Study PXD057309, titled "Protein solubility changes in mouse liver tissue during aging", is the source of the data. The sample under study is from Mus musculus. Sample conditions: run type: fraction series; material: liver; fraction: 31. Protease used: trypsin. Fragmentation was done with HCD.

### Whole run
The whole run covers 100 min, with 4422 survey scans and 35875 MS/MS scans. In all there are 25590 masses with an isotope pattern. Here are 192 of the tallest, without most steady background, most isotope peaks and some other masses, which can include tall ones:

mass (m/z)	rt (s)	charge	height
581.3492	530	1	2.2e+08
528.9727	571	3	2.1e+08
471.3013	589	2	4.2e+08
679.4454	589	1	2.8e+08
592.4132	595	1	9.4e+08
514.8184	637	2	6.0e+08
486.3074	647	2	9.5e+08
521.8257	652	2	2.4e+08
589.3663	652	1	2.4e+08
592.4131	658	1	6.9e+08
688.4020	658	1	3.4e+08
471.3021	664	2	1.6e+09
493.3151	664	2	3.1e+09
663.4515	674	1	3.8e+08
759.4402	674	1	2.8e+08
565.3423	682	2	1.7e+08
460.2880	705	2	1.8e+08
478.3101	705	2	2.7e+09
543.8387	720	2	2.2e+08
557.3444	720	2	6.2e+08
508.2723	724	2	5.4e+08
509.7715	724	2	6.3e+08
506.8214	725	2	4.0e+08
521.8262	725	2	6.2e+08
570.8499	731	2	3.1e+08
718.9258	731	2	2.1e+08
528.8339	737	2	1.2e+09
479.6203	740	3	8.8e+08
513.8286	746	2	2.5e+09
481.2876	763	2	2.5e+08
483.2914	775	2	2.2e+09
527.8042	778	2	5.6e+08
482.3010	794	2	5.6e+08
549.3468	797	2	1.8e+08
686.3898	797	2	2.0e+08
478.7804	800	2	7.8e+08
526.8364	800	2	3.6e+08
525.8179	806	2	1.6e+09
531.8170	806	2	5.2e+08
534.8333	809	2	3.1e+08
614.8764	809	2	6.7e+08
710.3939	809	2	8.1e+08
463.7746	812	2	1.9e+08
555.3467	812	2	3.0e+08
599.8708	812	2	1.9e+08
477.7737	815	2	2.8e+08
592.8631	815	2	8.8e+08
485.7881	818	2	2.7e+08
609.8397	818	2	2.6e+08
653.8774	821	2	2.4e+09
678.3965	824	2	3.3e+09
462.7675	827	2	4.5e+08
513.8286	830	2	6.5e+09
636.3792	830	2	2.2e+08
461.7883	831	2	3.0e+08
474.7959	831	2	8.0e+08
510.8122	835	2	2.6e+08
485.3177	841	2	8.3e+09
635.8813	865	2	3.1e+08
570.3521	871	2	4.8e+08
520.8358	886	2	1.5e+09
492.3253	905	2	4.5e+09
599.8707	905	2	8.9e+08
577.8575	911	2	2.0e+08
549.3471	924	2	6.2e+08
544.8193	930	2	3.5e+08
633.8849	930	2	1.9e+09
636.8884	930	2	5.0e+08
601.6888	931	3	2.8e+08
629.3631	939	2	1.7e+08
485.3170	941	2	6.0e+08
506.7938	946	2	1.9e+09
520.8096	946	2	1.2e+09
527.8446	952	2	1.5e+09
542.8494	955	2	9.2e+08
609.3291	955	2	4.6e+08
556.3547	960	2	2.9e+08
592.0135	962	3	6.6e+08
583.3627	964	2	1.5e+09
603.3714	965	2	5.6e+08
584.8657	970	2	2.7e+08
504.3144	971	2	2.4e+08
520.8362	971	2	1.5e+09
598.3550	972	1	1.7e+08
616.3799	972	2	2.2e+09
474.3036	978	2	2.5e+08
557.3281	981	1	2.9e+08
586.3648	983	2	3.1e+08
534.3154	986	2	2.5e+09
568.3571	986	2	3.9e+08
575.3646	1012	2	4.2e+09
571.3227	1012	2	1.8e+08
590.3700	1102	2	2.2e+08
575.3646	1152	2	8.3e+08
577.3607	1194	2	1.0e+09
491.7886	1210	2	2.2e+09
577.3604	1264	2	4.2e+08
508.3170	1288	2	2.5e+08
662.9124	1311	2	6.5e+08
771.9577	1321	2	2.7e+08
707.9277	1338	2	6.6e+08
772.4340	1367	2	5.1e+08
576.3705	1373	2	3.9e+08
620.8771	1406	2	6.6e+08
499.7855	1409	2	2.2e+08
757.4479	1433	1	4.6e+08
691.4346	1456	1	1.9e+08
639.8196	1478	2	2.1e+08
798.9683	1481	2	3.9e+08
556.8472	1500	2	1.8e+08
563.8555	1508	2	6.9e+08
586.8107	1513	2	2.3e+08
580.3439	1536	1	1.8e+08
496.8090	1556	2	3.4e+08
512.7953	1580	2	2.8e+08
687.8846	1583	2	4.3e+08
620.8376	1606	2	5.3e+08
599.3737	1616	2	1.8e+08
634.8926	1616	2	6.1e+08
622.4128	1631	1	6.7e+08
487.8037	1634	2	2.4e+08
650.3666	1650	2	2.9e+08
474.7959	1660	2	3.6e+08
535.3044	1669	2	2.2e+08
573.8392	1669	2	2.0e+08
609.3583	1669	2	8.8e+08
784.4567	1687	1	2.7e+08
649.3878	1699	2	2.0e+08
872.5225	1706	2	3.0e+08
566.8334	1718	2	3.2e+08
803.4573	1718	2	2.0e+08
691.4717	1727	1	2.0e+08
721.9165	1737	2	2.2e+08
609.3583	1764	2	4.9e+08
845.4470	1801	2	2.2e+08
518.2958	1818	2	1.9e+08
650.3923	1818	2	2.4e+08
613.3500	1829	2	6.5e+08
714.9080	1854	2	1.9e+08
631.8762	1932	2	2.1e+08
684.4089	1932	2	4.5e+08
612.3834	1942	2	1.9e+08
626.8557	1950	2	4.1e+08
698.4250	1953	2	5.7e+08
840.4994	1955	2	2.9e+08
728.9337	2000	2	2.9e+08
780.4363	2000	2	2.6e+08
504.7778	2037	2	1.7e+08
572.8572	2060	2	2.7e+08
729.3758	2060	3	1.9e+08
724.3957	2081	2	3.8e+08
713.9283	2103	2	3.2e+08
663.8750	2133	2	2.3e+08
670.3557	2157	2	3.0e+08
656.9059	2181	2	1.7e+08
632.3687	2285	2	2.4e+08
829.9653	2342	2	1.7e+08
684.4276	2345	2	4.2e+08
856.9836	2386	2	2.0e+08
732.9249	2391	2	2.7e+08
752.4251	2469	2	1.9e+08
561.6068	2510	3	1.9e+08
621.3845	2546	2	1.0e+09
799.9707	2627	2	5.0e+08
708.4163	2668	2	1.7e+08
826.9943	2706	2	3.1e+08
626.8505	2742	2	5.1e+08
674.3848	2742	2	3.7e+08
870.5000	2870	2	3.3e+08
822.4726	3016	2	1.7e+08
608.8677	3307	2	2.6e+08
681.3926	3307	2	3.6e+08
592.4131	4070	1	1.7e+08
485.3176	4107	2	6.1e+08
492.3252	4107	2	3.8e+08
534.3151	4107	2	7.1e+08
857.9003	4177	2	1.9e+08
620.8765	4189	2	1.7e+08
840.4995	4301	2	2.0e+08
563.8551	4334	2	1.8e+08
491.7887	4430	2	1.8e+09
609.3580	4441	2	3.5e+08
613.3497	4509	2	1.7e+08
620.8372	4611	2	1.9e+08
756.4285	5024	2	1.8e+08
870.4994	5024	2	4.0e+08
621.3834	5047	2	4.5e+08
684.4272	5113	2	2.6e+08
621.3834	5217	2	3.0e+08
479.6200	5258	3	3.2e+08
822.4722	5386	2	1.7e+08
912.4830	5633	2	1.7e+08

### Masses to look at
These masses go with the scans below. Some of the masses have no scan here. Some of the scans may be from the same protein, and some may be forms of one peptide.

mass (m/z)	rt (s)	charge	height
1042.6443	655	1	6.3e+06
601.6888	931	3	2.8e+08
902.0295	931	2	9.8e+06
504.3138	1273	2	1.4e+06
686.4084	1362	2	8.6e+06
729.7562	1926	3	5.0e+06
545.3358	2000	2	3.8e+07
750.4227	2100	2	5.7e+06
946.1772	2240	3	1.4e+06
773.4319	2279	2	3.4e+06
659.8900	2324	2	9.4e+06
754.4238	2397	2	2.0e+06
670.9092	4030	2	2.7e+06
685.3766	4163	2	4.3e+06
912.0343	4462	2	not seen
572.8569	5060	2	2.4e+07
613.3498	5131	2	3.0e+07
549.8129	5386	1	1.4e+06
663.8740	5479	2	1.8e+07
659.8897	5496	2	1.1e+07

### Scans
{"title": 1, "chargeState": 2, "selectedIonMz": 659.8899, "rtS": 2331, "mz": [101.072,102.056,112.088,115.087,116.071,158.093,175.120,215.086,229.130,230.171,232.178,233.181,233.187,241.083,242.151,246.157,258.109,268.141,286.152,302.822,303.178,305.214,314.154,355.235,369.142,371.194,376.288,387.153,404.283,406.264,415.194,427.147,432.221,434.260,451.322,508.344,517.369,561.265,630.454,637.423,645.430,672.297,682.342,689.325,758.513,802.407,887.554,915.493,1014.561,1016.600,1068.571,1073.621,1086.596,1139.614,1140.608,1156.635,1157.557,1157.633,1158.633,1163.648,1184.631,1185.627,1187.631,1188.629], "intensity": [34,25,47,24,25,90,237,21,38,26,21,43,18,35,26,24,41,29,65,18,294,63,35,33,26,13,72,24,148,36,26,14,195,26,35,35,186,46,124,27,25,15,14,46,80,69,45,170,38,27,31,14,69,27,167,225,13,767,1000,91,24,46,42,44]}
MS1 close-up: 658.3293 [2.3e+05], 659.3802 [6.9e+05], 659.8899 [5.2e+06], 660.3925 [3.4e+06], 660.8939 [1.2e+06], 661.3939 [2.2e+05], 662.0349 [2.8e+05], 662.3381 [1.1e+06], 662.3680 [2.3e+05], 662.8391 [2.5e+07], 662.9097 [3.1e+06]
Peak identities: y1 at 175.120, y2 at 246.157, y3 at 303.178, y4 at 432.221, y5 at 561.265, y6 at 689.325, y7 at 802.407, y8 at 915.493, b1 at 404.283, b2 at 517.369, b3 at 630.454, b4 at 758.513, b5 at 887.554, b6 at 1016.600, b7 at 1073.621, y1-NH3 at 158.093, y2-NH3 at 229.130, y3-NH3 at 286.152, y4-NH3 at 415.194, y6-NH3 at 672.297, a1 at 376.288, internal EGA at 258.109, internal LLQ at 355.235, internal QEE-H2O at 369.142, internal LQE at 371.194, internal QEE at 387.153, imm Q at 101.072, imm E at 102.056, imm R-NH3 at 112.088, cleaved tag at 305.214
Suggested sequence: [TMTpro]-VLLQEEGAR
Reliability: 99%
Other possibilities: none

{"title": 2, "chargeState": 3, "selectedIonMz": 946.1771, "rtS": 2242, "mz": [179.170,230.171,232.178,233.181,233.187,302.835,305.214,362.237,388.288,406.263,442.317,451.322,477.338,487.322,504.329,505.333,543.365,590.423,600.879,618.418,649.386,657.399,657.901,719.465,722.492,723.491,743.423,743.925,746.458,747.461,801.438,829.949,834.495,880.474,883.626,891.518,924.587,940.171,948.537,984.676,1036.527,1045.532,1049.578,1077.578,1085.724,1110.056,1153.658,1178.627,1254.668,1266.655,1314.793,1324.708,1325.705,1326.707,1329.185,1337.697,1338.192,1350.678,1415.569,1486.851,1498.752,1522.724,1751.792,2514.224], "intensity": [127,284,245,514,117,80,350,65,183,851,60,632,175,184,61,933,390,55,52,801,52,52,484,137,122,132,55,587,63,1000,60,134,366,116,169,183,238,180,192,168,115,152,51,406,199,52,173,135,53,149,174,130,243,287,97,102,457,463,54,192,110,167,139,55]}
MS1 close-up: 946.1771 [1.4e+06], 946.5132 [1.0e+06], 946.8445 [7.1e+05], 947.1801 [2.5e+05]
Peak identities: y1 at 451.322, y2 at 883.626, y2++ at 442.317, y3 at 984.676, y4 at 1085.724, y4++ at 543.365, y5++ at 600.879, y6 at 1314.793, y6++ at 657.901, y8 at 1486.851, y8++ at 743.925, y9++ at 801.438, y10++ at 829.949, y11++ at 880.474, y15++ at 1045.532, y16++ at 1110.056, b1 at 406.263, b2 at 505.333, b3 at 618.418, b4 at 747.461, b5 at 834.495, b6 at 891.518, b7 at 948.537, b8 at 1077.578, b9 at 1178.627, b11 at 1350.678, b13 at 1522.724, b15 at 1751.792, y6-NH3++ at 649.386, y15-H2O++ at 1036.527, b2-H2O at 487.322, a2 at 477.338, a3 at 590.423, a4 at 719.465, a8 at 1049.578, prec-H2O+++ at 940.171, cleaved tag at 305.214
Suggested sequence: [TMTpro]-TVLESGGETGDGDNDTTK[TMTpro]K[TMTpro]
Reliability: 99%
Other possibilities: none

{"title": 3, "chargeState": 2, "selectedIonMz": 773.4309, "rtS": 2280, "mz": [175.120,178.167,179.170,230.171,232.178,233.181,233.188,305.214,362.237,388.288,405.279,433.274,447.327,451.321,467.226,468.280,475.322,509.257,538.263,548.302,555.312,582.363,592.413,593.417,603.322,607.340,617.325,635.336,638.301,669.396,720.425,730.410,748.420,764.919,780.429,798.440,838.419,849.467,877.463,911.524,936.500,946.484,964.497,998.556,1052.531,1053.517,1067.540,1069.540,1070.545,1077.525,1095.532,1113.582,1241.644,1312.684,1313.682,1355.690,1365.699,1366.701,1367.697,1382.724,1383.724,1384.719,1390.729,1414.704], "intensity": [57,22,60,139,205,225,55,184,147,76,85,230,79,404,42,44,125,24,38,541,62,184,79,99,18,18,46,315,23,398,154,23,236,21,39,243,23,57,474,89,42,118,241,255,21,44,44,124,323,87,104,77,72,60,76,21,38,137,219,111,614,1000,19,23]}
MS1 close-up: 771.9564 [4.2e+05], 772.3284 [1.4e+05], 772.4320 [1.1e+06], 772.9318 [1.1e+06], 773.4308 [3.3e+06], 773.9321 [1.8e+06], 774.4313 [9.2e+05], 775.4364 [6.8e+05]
Peak identities: y1 at 451.321, y2 at 582.363, y3 at 669.396, y4 at 798.440, y5 at 911.524, y6 at 998.556, y7 at 1113.582, b1 at 433.274, b2 at 548.302, b3 at 635.336, b4 at 748.420, b5 at 877.463, b6 at 964.497, b7 at 1095.532, y4-H2O at 780.429, b3-H2O at 617.325, b4-H2O at 730.410, b6-H2O at 946.484, b7-H2O at 1077.525, a1 at 405.279, a3 at 607.340, a4 at 720.425, a5 at 849.467, a6 at 936.500, a7 at 1067.540, prec-NH3++ at 764.919, cleaved tag at 305.214
Suggested sequence: [TMTpro]-QDSLESMK[TMTpro]
Reliability: 99%
Other possibilities: none

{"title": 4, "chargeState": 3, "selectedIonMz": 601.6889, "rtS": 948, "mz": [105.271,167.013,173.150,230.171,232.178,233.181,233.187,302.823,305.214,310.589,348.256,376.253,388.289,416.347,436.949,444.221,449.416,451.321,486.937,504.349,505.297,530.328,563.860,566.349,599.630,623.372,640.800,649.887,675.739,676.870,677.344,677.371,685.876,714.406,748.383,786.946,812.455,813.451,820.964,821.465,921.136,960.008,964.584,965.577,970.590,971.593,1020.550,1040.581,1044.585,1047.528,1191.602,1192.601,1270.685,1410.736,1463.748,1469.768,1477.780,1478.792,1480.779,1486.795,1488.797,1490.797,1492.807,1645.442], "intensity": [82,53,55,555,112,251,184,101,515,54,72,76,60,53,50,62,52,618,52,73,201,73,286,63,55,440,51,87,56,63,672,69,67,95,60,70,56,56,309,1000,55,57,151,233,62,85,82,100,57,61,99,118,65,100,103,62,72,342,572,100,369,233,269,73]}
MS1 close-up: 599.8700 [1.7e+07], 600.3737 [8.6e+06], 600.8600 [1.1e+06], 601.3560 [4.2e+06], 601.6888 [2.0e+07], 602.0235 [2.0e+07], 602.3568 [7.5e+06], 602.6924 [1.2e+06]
Peak identities: y1 at 451.321, y2 at 566.349, y3 at 623.372, y5++ at 563.860, y7++ at 649.887, y8++ at 714.406, b1 at 376.253, b2 at 505.297, b4 at 677.344, b5 at 748.383, b8++ at 676.870, a1 at 348.256, cleaved tag at 305.214, b8++ M+1 at 677.371
Suggested sequence: [TMTpro]-AEGDAK[TMTpro]GDK[TMTpro]
Reliability: 99%
Other possibilities: none

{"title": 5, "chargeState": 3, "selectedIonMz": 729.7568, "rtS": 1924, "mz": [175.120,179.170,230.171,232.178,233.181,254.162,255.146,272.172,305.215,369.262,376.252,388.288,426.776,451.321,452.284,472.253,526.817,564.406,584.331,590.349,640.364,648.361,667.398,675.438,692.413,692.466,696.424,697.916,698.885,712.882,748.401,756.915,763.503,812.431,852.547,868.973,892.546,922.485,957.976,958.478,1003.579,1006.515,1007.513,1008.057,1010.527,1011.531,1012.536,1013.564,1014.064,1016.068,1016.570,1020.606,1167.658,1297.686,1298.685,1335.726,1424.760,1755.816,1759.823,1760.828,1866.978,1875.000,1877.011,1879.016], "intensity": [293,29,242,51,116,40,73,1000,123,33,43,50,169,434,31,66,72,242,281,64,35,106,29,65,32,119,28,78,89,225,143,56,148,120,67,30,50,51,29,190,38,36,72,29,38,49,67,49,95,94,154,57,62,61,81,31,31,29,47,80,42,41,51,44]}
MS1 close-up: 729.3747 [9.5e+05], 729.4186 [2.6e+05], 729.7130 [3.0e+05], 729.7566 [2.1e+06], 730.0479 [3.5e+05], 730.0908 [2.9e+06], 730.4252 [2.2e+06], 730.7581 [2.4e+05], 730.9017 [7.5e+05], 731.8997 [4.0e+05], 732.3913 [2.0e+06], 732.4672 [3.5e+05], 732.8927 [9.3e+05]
Peak identities: y1 at 451.321, y2 at 564.406, y3 at 692.466, y4 at 763.503, y5 at 892.546, y6 at 1020.606, b1++ at 369.262, b2 at 852.547, b2++ at 426.776, b4++ at 526.817, b5 at 1167.658, b5++ at 584.331, b6++ at 648.361, b7 at 1424.760, b7++ at 712.882, b8++ at 748.401, b9++ at 812.431, b10++ at 868.973, y3-NH3 at 675.438, y6-NH3 at 1003.579, cleaved tag at 305.215
Suggested sequence: [TMTpro]-K[TMTpro]DAEDQEAQLK[TMTpro]
Reliability: 99%
Other possibilities: none

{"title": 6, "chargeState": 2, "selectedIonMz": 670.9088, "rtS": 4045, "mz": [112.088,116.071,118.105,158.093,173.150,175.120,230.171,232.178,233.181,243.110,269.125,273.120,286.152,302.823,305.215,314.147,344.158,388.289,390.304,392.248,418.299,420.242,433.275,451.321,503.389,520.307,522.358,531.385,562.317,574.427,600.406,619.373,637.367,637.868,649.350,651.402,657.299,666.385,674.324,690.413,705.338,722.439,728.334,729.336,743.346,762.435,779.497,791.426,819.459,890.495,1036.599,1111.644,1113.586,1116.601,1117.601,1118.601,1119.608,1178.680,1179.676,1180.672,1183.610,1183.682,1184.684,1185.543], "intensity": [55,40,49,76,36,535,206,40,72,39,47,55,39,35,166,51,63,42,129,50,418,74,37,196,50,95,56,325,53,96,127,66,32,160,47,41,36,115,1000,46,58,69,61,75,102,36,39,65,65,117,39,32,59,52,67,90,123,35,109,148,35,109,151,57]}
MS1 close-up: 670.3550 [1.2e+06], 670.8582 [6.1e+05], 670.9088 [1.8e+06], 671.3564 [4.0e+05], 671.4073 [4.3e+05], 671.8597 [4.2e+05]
Peak identities: y1 at 451.321, y2 at 522.358, y3 at 651.402, y4 at 722.439, b1 at 392.248, b2 at 520.307, b3 at 619.373, b4 at 690.413, b5 at 819.459, b6 at 890.495, cleaved tag at 305.215
Suggested sequence: [TMTpro]-SQVAEAK[TMTpro]
Reliability: 80%
Other possibilities: anything else, probability 20%

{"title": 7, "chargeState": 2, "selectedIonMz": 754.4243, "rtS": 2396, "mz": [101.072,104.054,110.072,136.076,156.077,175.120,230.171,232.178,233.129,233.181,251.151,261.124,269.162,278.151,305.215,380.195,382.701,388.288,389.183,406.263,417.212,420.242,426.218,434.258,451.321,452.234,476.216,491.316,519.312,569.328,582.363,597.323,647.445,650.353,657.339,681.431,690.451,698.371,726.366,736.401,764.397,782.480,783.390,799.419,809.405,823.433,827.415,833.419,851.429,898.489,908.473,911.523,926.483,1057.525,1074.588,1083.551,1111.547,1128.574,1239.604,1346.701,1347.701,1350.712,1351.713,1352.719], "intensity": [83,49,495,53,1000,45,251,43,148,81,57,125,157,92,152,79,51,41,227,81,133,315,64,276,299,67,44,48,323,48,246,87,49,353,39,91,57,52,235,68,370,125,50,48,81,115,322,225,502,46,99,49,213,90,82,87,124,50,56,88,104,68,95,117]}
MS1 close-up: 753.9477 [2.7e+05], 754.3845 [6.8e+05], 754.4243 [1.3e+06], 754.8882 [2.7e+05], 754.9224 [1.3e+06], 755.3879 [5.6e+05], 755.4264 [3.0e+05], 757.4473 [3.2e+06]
Peak identities: y1 at 451.321, y2 at 582.363, y3 at 681.431, y4 at 782.480, y5 at 911.523, y6 at 1074.588, b1 at 434.258, b2 at 597.323, b3 at 726.366, b4 at 827.415, b5 at 926.483, b6 at 1057.525, b4-H2O at 809.405, b5-H2O at 908.473, a1 at 406.263, a2 at 569.328, a3 at 698.371, a4 at 799.419, a5 at 898.489, imm M at 104.054, imm Y at 136.076, cleaved tag at 305.215
Suggested sequence: [TMTpro]-EYETVMK[TMTpro]
Reliability: 99%
Other possibilities: none

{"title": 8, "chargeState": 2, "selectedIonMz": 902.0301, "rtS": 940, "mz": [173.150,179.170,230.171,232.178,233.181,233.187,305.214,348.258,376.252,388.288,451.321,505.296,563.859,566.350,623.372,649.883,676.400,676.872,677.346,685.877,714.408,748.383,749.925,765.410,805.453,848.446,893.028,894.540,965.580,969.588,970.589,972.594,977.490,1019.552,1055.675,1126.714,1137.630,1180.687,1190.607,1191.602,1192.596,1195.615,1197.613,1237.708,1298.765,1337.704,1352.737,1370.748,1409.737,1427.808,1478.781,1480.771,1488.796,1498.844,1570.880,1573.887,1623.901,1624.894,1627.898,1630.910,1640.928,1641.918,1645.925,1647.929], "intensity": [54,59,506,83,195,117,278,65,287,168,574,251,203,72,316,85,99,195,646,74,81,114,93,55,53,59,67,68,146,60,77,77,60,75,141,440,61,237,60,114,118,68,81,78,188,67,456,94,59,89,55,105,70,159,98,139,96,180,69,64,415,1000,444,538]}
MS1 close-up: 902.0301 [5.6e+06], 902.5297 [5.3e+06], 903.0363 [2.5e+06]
Same neutral mass as scan 4, in a different charge state and at about the same time. Shared peaks include that scan's b5, b8++, y1, y2, y3, y5++, y7++ and y8++.
Peak identities: y1 at 451.321, y2 at 566.350, y3 at 623.372, y4 at 1055.675, y5 at 1126.714, y5++ at 563.859, y7 at 1298.765, y7++ at 649.883, y8 at 1427.808, y8++ at 714.408, b1 at 376.252, b2 at 505.296, b4 at 677.346, b5 at 748.383, b6 at 1180.687, b7 at 1237.708, b8 at 1352.737, b8++ at 676.872, a1 at 348.258, prec-H2O++ at 893.028, internal GDAK[TMTpro] at 676.400, cleaved tag at 305.214
Suggested sequence: [TMTpro]-AEGDAK[TMTpro]GDK[TMTpro]
Reliability: 99%
Other possibilities: none

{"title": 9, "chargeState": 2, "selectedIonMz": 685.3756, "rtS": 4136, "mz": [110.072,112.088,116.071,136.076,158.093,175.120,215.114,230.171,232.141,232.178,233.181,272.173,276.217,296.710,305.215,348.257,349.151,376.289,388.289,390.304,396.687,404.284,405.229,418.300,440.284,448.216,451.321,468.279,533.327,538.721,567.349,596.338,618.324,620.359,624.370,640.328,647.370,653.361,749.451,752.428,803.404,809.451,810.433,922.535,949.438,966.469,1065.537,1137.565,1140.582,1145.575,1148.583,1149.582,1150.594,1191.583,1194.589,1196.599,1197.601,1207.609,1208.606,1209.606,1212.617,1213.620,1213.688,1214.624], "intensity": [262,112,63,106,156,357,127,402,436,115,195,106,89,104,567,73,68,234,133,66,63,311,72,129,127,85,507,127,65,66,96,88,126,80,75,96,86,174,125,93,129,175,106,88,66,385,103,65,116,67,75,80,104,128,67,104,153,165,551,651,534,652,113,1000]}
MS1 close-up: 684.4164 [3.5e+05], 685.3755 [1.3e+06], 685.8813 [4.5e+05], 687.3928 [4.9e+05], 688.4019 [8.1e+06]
Peak identities: y1 at 175.120, y2 at 232.141, y4 at 448.216, y6 at 618.324, y8 at 803.404, y9 at 966.469, b1 at 404.284, b2 at 567.349, b3 at 624.370, b4 at 752.428, b5 at 809.451, b6 at 922.535, y1-NH3 at 158.093, y2-NH3 at 215.114, y9-NH3 at 949.438, a1 at 376.289, internal YGQ at 349.151, imm R-NH3 at 112.088, imm Y at 136.076, cleaved tag at 305.215
Suggested sequence: [TMTpro]-VYGQGLSEGR
Reliability: 99%
Other possibilities: none

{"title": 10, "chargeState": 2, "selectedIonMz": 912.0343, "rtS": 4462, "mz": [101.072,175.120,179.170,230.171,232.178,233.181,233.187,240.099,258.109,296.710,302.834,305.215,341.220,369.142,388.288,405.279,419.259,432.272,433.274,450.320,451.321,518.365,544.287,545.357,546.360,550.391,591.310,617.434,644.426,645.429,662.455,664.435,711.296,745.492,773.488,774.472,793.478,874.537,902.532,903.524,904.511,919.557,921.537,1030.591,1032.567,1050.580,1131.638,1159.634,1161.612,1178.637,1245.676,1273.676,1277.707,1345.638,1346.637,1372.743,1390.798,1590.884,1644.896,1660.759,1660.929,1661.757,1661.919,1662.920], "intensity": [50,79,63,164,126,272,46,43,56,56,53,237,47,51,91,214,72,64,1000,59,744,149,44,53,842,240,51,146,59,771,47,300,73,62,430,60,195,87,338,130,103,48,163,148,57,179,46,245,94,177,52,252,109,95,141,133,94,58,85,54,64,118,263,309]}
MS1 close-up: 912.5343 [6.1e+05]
Peak identities: y1 at 451.321, y2 at 550.391, y3 at 664.435, y4 at 793.478, y5 at 921.537, y6 at 1050.580, y7 at 1178.637, y8 at 1277.707, y9 at 1390.798, b1 at 433.274, b2 at 546.360, b3 at 645.429, b4 at 773.488, b5 at 902.532, b6 at 1030.591, b7 at 1159.634, b8 at 1273.676, b9 at 1372.743, y5-NH3 at 904.511, y6-H2O at 1032.567, y7-NH3 at 1161.612, a1 at 405.279, a2 at 518.365, a3 at 617.434, a4 at 745.492, a5 at 874.537, a7 at 1131.638, a8 at 1245.676, prec-NH3++ at 903.524, internal QE-H2O at 240.099, internal QE at 258.109, internal LVQ at 341.220, imm Q at 101.072, cleaved tag at 305.215
Suggested sequence: [TMTpro]-QLVQEQENVK[TMTpro]
Reliability: 99%
Other possibilities: none

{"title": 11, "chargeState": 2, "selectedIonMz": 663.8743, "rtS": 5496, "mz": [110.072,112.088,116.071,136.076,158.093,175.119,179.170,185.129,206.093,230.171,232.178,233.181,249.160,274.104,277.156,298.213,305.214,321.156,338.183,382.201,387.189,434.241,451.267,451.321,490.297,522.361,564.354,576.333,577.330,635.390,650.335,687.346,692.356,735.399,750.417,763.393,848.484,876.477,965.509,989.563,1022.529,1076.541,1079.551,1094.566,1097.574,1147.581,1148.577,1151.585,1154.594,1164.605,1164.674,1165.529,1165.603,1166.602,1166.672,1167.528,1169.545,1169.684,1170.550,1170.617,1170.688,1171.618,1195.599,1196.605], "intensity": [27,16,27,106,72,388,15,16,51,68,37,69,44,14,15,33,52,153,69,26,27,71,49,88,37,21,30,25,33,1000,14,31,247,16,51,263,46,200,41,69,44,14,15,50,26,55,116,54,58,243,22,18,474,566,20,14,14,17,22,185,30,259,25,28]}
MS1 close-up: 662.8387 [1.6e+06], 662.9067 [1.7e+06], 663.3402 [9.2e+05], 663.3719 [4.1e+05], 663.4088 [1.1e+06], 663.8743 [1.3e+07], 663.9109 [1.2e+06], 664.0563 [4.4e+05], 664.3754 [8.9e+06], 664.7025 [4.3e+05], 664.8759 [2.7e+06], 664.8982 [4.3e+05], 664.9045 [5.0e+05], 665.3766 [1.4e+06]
Peak identities: y1 at 175.119, y2 at 338.183, y3 at 451.267, y4 at 564.354, y5 at 635.390, y6 at 750.417, y9 at 965.509, b3 at 490.297, b4 at 577.330, b5 at 692.356, b6 at 763.393, b7 at 876.477, b8 at 989.563, y1-NH3 at 158.093, y2-NH3 at 321.156, y3-NH3 at 434.241, a6 at 735.399, a7 at 848.484, internal AL at 185.129, internal LY-CO at 249.160, internal ASD at 274.104, internal LY at 277.156, internal ALL at 298.213, internal SDAL at 387.189, imm R-NH3 at 112.088, imm Y at 136.076, cleaved tag at 305.214
Suggested sequence: [TMTpro]-GGASDALLYR
Reliability: 99%
Other possibilities: none

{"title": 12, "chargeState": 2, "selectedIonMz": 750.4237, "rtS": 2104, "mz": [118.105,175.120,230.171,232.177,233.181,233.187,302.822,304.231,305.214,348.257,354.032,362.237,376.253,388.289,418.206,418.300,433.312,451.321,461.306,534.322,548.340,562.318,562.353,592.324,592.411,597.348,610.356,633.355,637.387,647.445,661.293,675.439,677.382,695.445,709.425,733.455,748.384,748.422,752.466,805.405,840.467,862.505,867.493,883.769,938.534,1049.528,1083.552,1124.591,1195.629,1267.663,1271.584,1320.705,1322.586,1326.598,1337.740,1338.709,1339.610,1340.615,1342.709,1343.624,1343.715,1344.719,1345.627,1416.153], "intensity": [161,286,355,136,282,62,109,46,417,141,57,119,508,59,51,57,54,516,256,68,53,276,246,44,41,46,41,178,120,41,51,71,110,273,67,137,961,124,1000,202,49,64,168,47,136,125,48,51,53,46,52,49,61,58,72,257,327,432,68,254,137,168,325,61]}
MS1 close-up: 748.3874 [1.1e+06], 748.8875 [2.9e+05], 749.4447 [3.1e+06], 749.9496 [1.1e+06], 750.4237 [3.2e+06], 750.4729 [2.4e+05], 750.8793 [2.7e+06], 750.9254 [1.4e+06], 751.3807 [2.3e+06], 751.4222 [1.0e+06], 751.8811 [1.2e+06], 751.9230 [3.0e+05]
Peak identities: y1 at 451.321, y3 at 695.445, y4 at 752.466, y5 at 867.493, y6 at 938.534, y8 at 1124.591, b1 at 376.253, b3 at 562.318, b4 at 633.355, b5 at 748.384, b6 at 805.405, b8 at 1049.528, y1-H2O at 433.312, a1 at 348.257, a3 at 534.322, cleaved tag at 305.214
Suggested sequence: [TMTpro]-AGEADGPFK[TMTpro]
Reliability: 99%
Other possibilities: none
Looks chimeric with: [TMTpro]-GFTVMNENER, 2+, precursor 750.88. Ions: y1 at 175.120, y3 at 418.206, b3 at 610.356, y5 at 661.293, b4 at 709.425, b5 at 840.467, b7 at 1083.552

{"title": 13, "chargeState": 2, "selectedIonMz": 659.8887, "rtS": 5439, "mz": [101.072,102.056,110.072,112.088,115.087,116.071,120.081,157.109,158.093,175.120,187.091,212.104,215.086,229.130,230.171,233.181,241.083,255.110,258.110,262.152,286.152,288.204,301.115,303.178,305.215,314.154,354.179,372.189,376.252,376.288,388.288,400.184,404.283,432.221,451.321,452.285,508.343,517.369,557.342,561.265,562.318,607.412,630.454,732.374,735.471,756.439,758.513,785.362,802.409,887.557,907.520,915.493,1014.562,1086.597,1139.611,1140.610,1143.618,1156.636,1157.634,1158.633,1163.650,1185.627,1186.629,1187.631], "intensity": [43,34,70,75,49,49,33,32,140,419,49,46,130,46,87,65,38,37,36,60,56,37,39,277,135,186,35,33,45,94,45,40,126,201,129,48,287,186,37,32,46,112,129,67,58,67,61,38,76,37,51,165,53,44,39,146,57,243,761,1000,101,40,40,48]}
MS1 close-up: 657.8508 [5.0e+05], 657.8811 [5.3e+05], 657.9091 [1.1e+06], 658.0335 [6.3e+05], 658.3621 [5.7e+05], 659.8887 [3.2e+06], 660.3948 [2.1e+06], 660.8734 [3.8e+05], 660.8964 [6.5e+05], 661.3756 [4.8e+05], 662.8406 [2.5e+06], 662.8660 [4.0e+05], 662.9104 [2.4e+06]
The same precursor as scan 1, but 52 min later. The peaks in common include that scan's b4, b5, y1, y3, y4, y5, y7 and y8.
Peak identities: y1 at 175.120, y3 at 303.178, y4 at 432.221, y5 at 561.265, y7 at 802.409, y8 at 915.493, b1 at 404.283, b2 at 517.369, b3 at 630.454, b4 at 758.513, b5 at 887.557, y1-H2O at 157.109, y1-NH3 at 158.093, y2-NH3 at 229.130, y3-NH3 at 286.152, a1 at 376.288, internal EGA at 258.110, imm Q at 101.072, imm E at 102.056, imm R-NH3 at 112.088, cleaved tag at 305.215
Suggested sequence: [TMTpro]-VLLQEEGAR
Reliability: 99%
Other possibilities: none

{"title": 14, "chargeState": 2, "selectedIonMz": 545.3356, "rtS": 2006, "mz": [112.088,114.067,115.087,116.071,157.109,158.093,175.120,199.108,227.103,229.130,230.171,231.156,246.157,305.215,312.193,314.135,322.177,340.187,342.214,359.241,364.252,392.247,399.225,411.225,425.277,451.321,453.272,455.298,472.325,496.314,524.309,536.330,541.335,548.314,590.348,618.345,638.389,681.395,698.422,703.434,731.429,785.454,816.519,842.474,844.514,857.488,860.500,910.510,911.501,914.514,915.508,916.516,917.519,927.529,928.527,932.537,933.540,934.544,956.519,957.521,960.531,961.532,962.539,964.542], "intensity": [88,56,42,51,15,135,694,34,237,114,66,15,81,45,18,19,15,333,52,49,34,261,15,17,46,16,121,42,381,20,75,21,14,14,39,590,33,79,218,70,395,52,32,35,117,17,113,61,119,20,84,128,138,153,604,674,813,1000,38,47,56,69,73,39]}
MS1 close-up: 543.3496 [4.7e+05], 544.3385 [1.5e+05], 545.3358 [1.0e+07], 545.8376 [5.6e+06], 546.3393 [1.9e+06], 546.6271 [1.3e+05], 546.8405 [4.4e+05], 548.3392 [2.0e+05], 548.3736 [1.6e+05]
Peak identities: y1 at 175.120, y2 at 246.157, y3 at 359.241, y4 at 472.325, y6 at 698.422, b1 at 392.247, b3 at 618.345, b4 at 731.429, b5 at 844.514, y1-H2O at 157.109, y1-NH3 at 158.093, y2-NH3 at 229.130, y3-NH3 at 342.214, y4-NH3 at 455.298, y6-NH3 at 681.395, a1 at 364.252, a3 at 590.348, a4 at 703.434, a5 at 816.519, prec-H2O++ at 536.330, internal PEL-H2O at 322.177, internal PEL at 340.187, internal PELL at 453.272, internal PELLA at 524.309, imm R-NH3 at 112.088, cleaved tag at 305.215
Suggested sequence: [TMTpro]-SPELLAR
Reliability: 99%
Other possibilities: none

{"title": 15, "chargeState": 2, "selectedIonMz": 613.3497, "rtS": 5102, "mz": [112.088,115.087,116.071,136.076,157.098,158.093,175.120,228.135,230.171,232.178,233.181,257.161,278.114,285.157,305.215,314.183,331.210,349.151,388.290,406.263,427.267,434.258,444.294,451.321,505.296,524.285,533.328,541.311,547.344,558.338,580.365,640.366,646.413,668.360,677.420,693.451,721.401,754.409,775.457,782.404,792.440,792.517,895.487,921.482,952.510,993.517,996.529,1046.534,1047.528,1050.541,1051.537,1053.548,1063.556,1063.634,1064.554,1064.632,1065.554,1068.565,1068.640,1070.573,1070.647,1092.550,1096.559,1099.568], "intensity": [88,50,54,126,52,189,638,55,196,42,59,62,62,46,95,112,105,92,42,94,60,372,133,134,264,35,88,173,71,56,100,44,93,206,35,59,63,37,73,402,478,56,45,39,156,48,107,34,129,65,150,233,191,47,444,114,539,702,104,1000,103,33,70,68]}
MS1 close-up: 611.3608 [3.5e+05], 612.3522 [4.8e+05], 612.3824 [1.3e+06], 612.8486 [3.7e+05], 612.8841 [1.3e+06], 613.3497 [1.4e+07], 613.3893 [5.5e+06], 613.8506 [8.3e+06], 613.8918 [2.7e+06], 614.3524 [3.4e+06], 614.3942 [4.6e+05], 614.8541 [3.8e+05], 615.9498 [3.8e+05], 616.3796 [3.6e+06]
Peak identities: y1 at 175.120, y3 at 331.210, y4 at 444.294, y5 at 558.338, y6 at 721.401, y7 at 792.440, b1 at 434.258, b2 at 505.296, b3 at 668.360, b4 at 782.404, b5 at 895.487, b6 at 952.510, y1-NH3 at 158.093, y2-NH3 at 257.161, y3-NH3 at 314.183, y4-NH3 at 427.267, y5-NH3 at 541.311, a1 at 406.263, a3 at 640.366, a4 at 754.409, internal NLG at 285.157, internal AYN at 349.151, imm R-NH3 at 112.088, imm Y at 136.076, cleaved tag at 305.215
Suggested sequence: [TMTpro]-EAYNLGVR
Reliability: 99%
Other possibilities: none

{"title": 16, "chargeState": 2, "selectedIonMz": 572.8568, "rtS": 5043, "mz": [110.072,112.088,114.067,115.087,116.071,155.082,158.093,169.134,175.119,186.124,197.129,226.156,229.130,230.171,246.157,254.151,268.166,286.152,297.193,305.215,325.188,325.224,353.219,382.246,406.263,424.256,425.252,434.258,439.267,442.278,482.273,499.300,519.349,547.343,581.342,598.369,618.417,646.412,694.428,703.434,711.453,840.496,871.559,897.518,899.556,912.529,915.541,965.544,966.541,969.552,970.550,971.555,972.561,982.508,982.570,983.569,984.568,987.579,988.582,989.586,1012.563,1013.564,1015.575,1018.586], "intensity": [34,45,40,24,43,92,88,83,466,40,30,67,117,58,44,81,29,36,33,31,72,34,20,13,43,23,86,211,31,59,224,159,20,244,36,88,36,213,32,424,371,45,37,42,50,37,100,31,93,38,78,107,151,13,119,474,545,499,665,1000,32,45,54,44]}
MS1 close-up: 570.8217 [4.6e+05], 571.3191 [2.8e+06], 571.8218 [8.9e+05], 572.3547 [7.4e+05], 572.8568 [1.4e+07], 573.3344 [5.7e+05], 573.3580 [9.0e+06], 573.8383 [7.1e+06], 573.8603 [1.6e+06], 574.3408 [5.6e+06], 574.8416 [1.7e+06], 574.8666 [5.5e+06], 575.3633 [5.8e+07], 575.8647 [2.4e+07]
Peak identities: y1 at 175.119, y2 at 246.157, y4 at 442.278, y5 at 499.300, y6 at 598.369, y7 at 711.453, b1 at 434.258, b2 at 547.343, b3 at 646.412, b4 at 703.434, b6 at 899.556, y1-NH3 at 158.093, y2-NH3 at 229.130, y4-NH3 at 425.252, y5-NH3 at 482.273, y6-NH3 at 581.342, y7-NH3 at 694.428, a1 at 406.263, a2 at 519.349, a3 at 618.417, a6 at 871.559, internal VGP at 254.151, internal PVA at 268.166, internal GPVA at 325.188, internal VGPV at 353.219, imm R-NH3 at 112.088, cleaved tag at 305.215
Suggested sequence: [TMTpro]-ELVGPVAR
Reliability: 99%
Other possibilities: none

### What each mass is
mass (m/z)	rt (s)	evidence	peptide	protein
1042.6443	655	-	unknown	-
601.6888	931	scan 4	[TMTpro]-AEGDAK[TMTpro]GDK[TMTpro]	Hmgn2
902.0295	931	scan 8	[TMTpro]-AEGDAK[TMTpro]GDK[TMTpro]	Hmgn2
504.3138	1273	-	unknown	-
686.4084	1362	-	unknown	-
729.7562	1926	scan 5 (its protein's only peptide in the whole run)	[TMTpro]-K[TMTpro]DAEDQEAQLK[TMTpro]	Nudc (rests on one peptide)
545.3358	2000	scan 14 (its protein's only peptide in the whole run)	[TMTpro]-SPELLAR	Cul1 (rests on one peptide)
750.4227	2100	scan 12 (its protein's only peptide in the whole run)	[TMTpro]-AGEADGPFK[TMTpro]	Mpdu1 (rests on one peptide)
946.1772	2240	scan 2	[TMTpro]-TVLESGGETGDGDNDTTK[TMTpro]K[TMTpro]	Dkc1
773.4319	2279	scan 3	[TMTpro]-QDSLESMK[TMTpro]	Dsp
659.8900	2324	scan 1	[TMTpro]-VLLQEEGAR	Dsp
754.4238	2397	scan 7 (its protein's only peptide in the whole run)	[TMTpro]-EYETVMK[TMTpro]	Cstf3 (rests on one peptide)
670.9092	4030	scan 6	[TMTpro]-SQVAEAK[TMTpro] (uncertain)	Mia2, if the peptide is right
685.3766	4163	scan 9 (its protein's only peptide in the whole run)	[TMTpro]-VYGQGLSEGR	Flnb (rests on one peptide)
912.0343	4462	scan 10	[TMTpro]-QLVQEQENVK[TMTpro]	Dsp
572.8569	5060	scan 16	[TMTpro]-ELVGPVAR	Acadvl
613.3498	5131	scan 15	[TMTpro]-EAYNLGVR	Bhmt
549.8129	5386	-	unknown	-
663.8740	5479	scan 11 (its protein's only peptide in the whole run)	[TMTpro]-GGASDALLYR	Cox7a2 (rests on one peptide)
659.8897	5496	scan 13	[TMTpro]-VLLQEEGAR	Dsp

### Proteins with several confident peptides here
- Scans 1, 3, 10 and 13: 3 peptides of Desmoplakin (Dsp, E9Q557). These scans cover residues 921-928, 1188-1196 and 1679-1688 of its 2883 residues.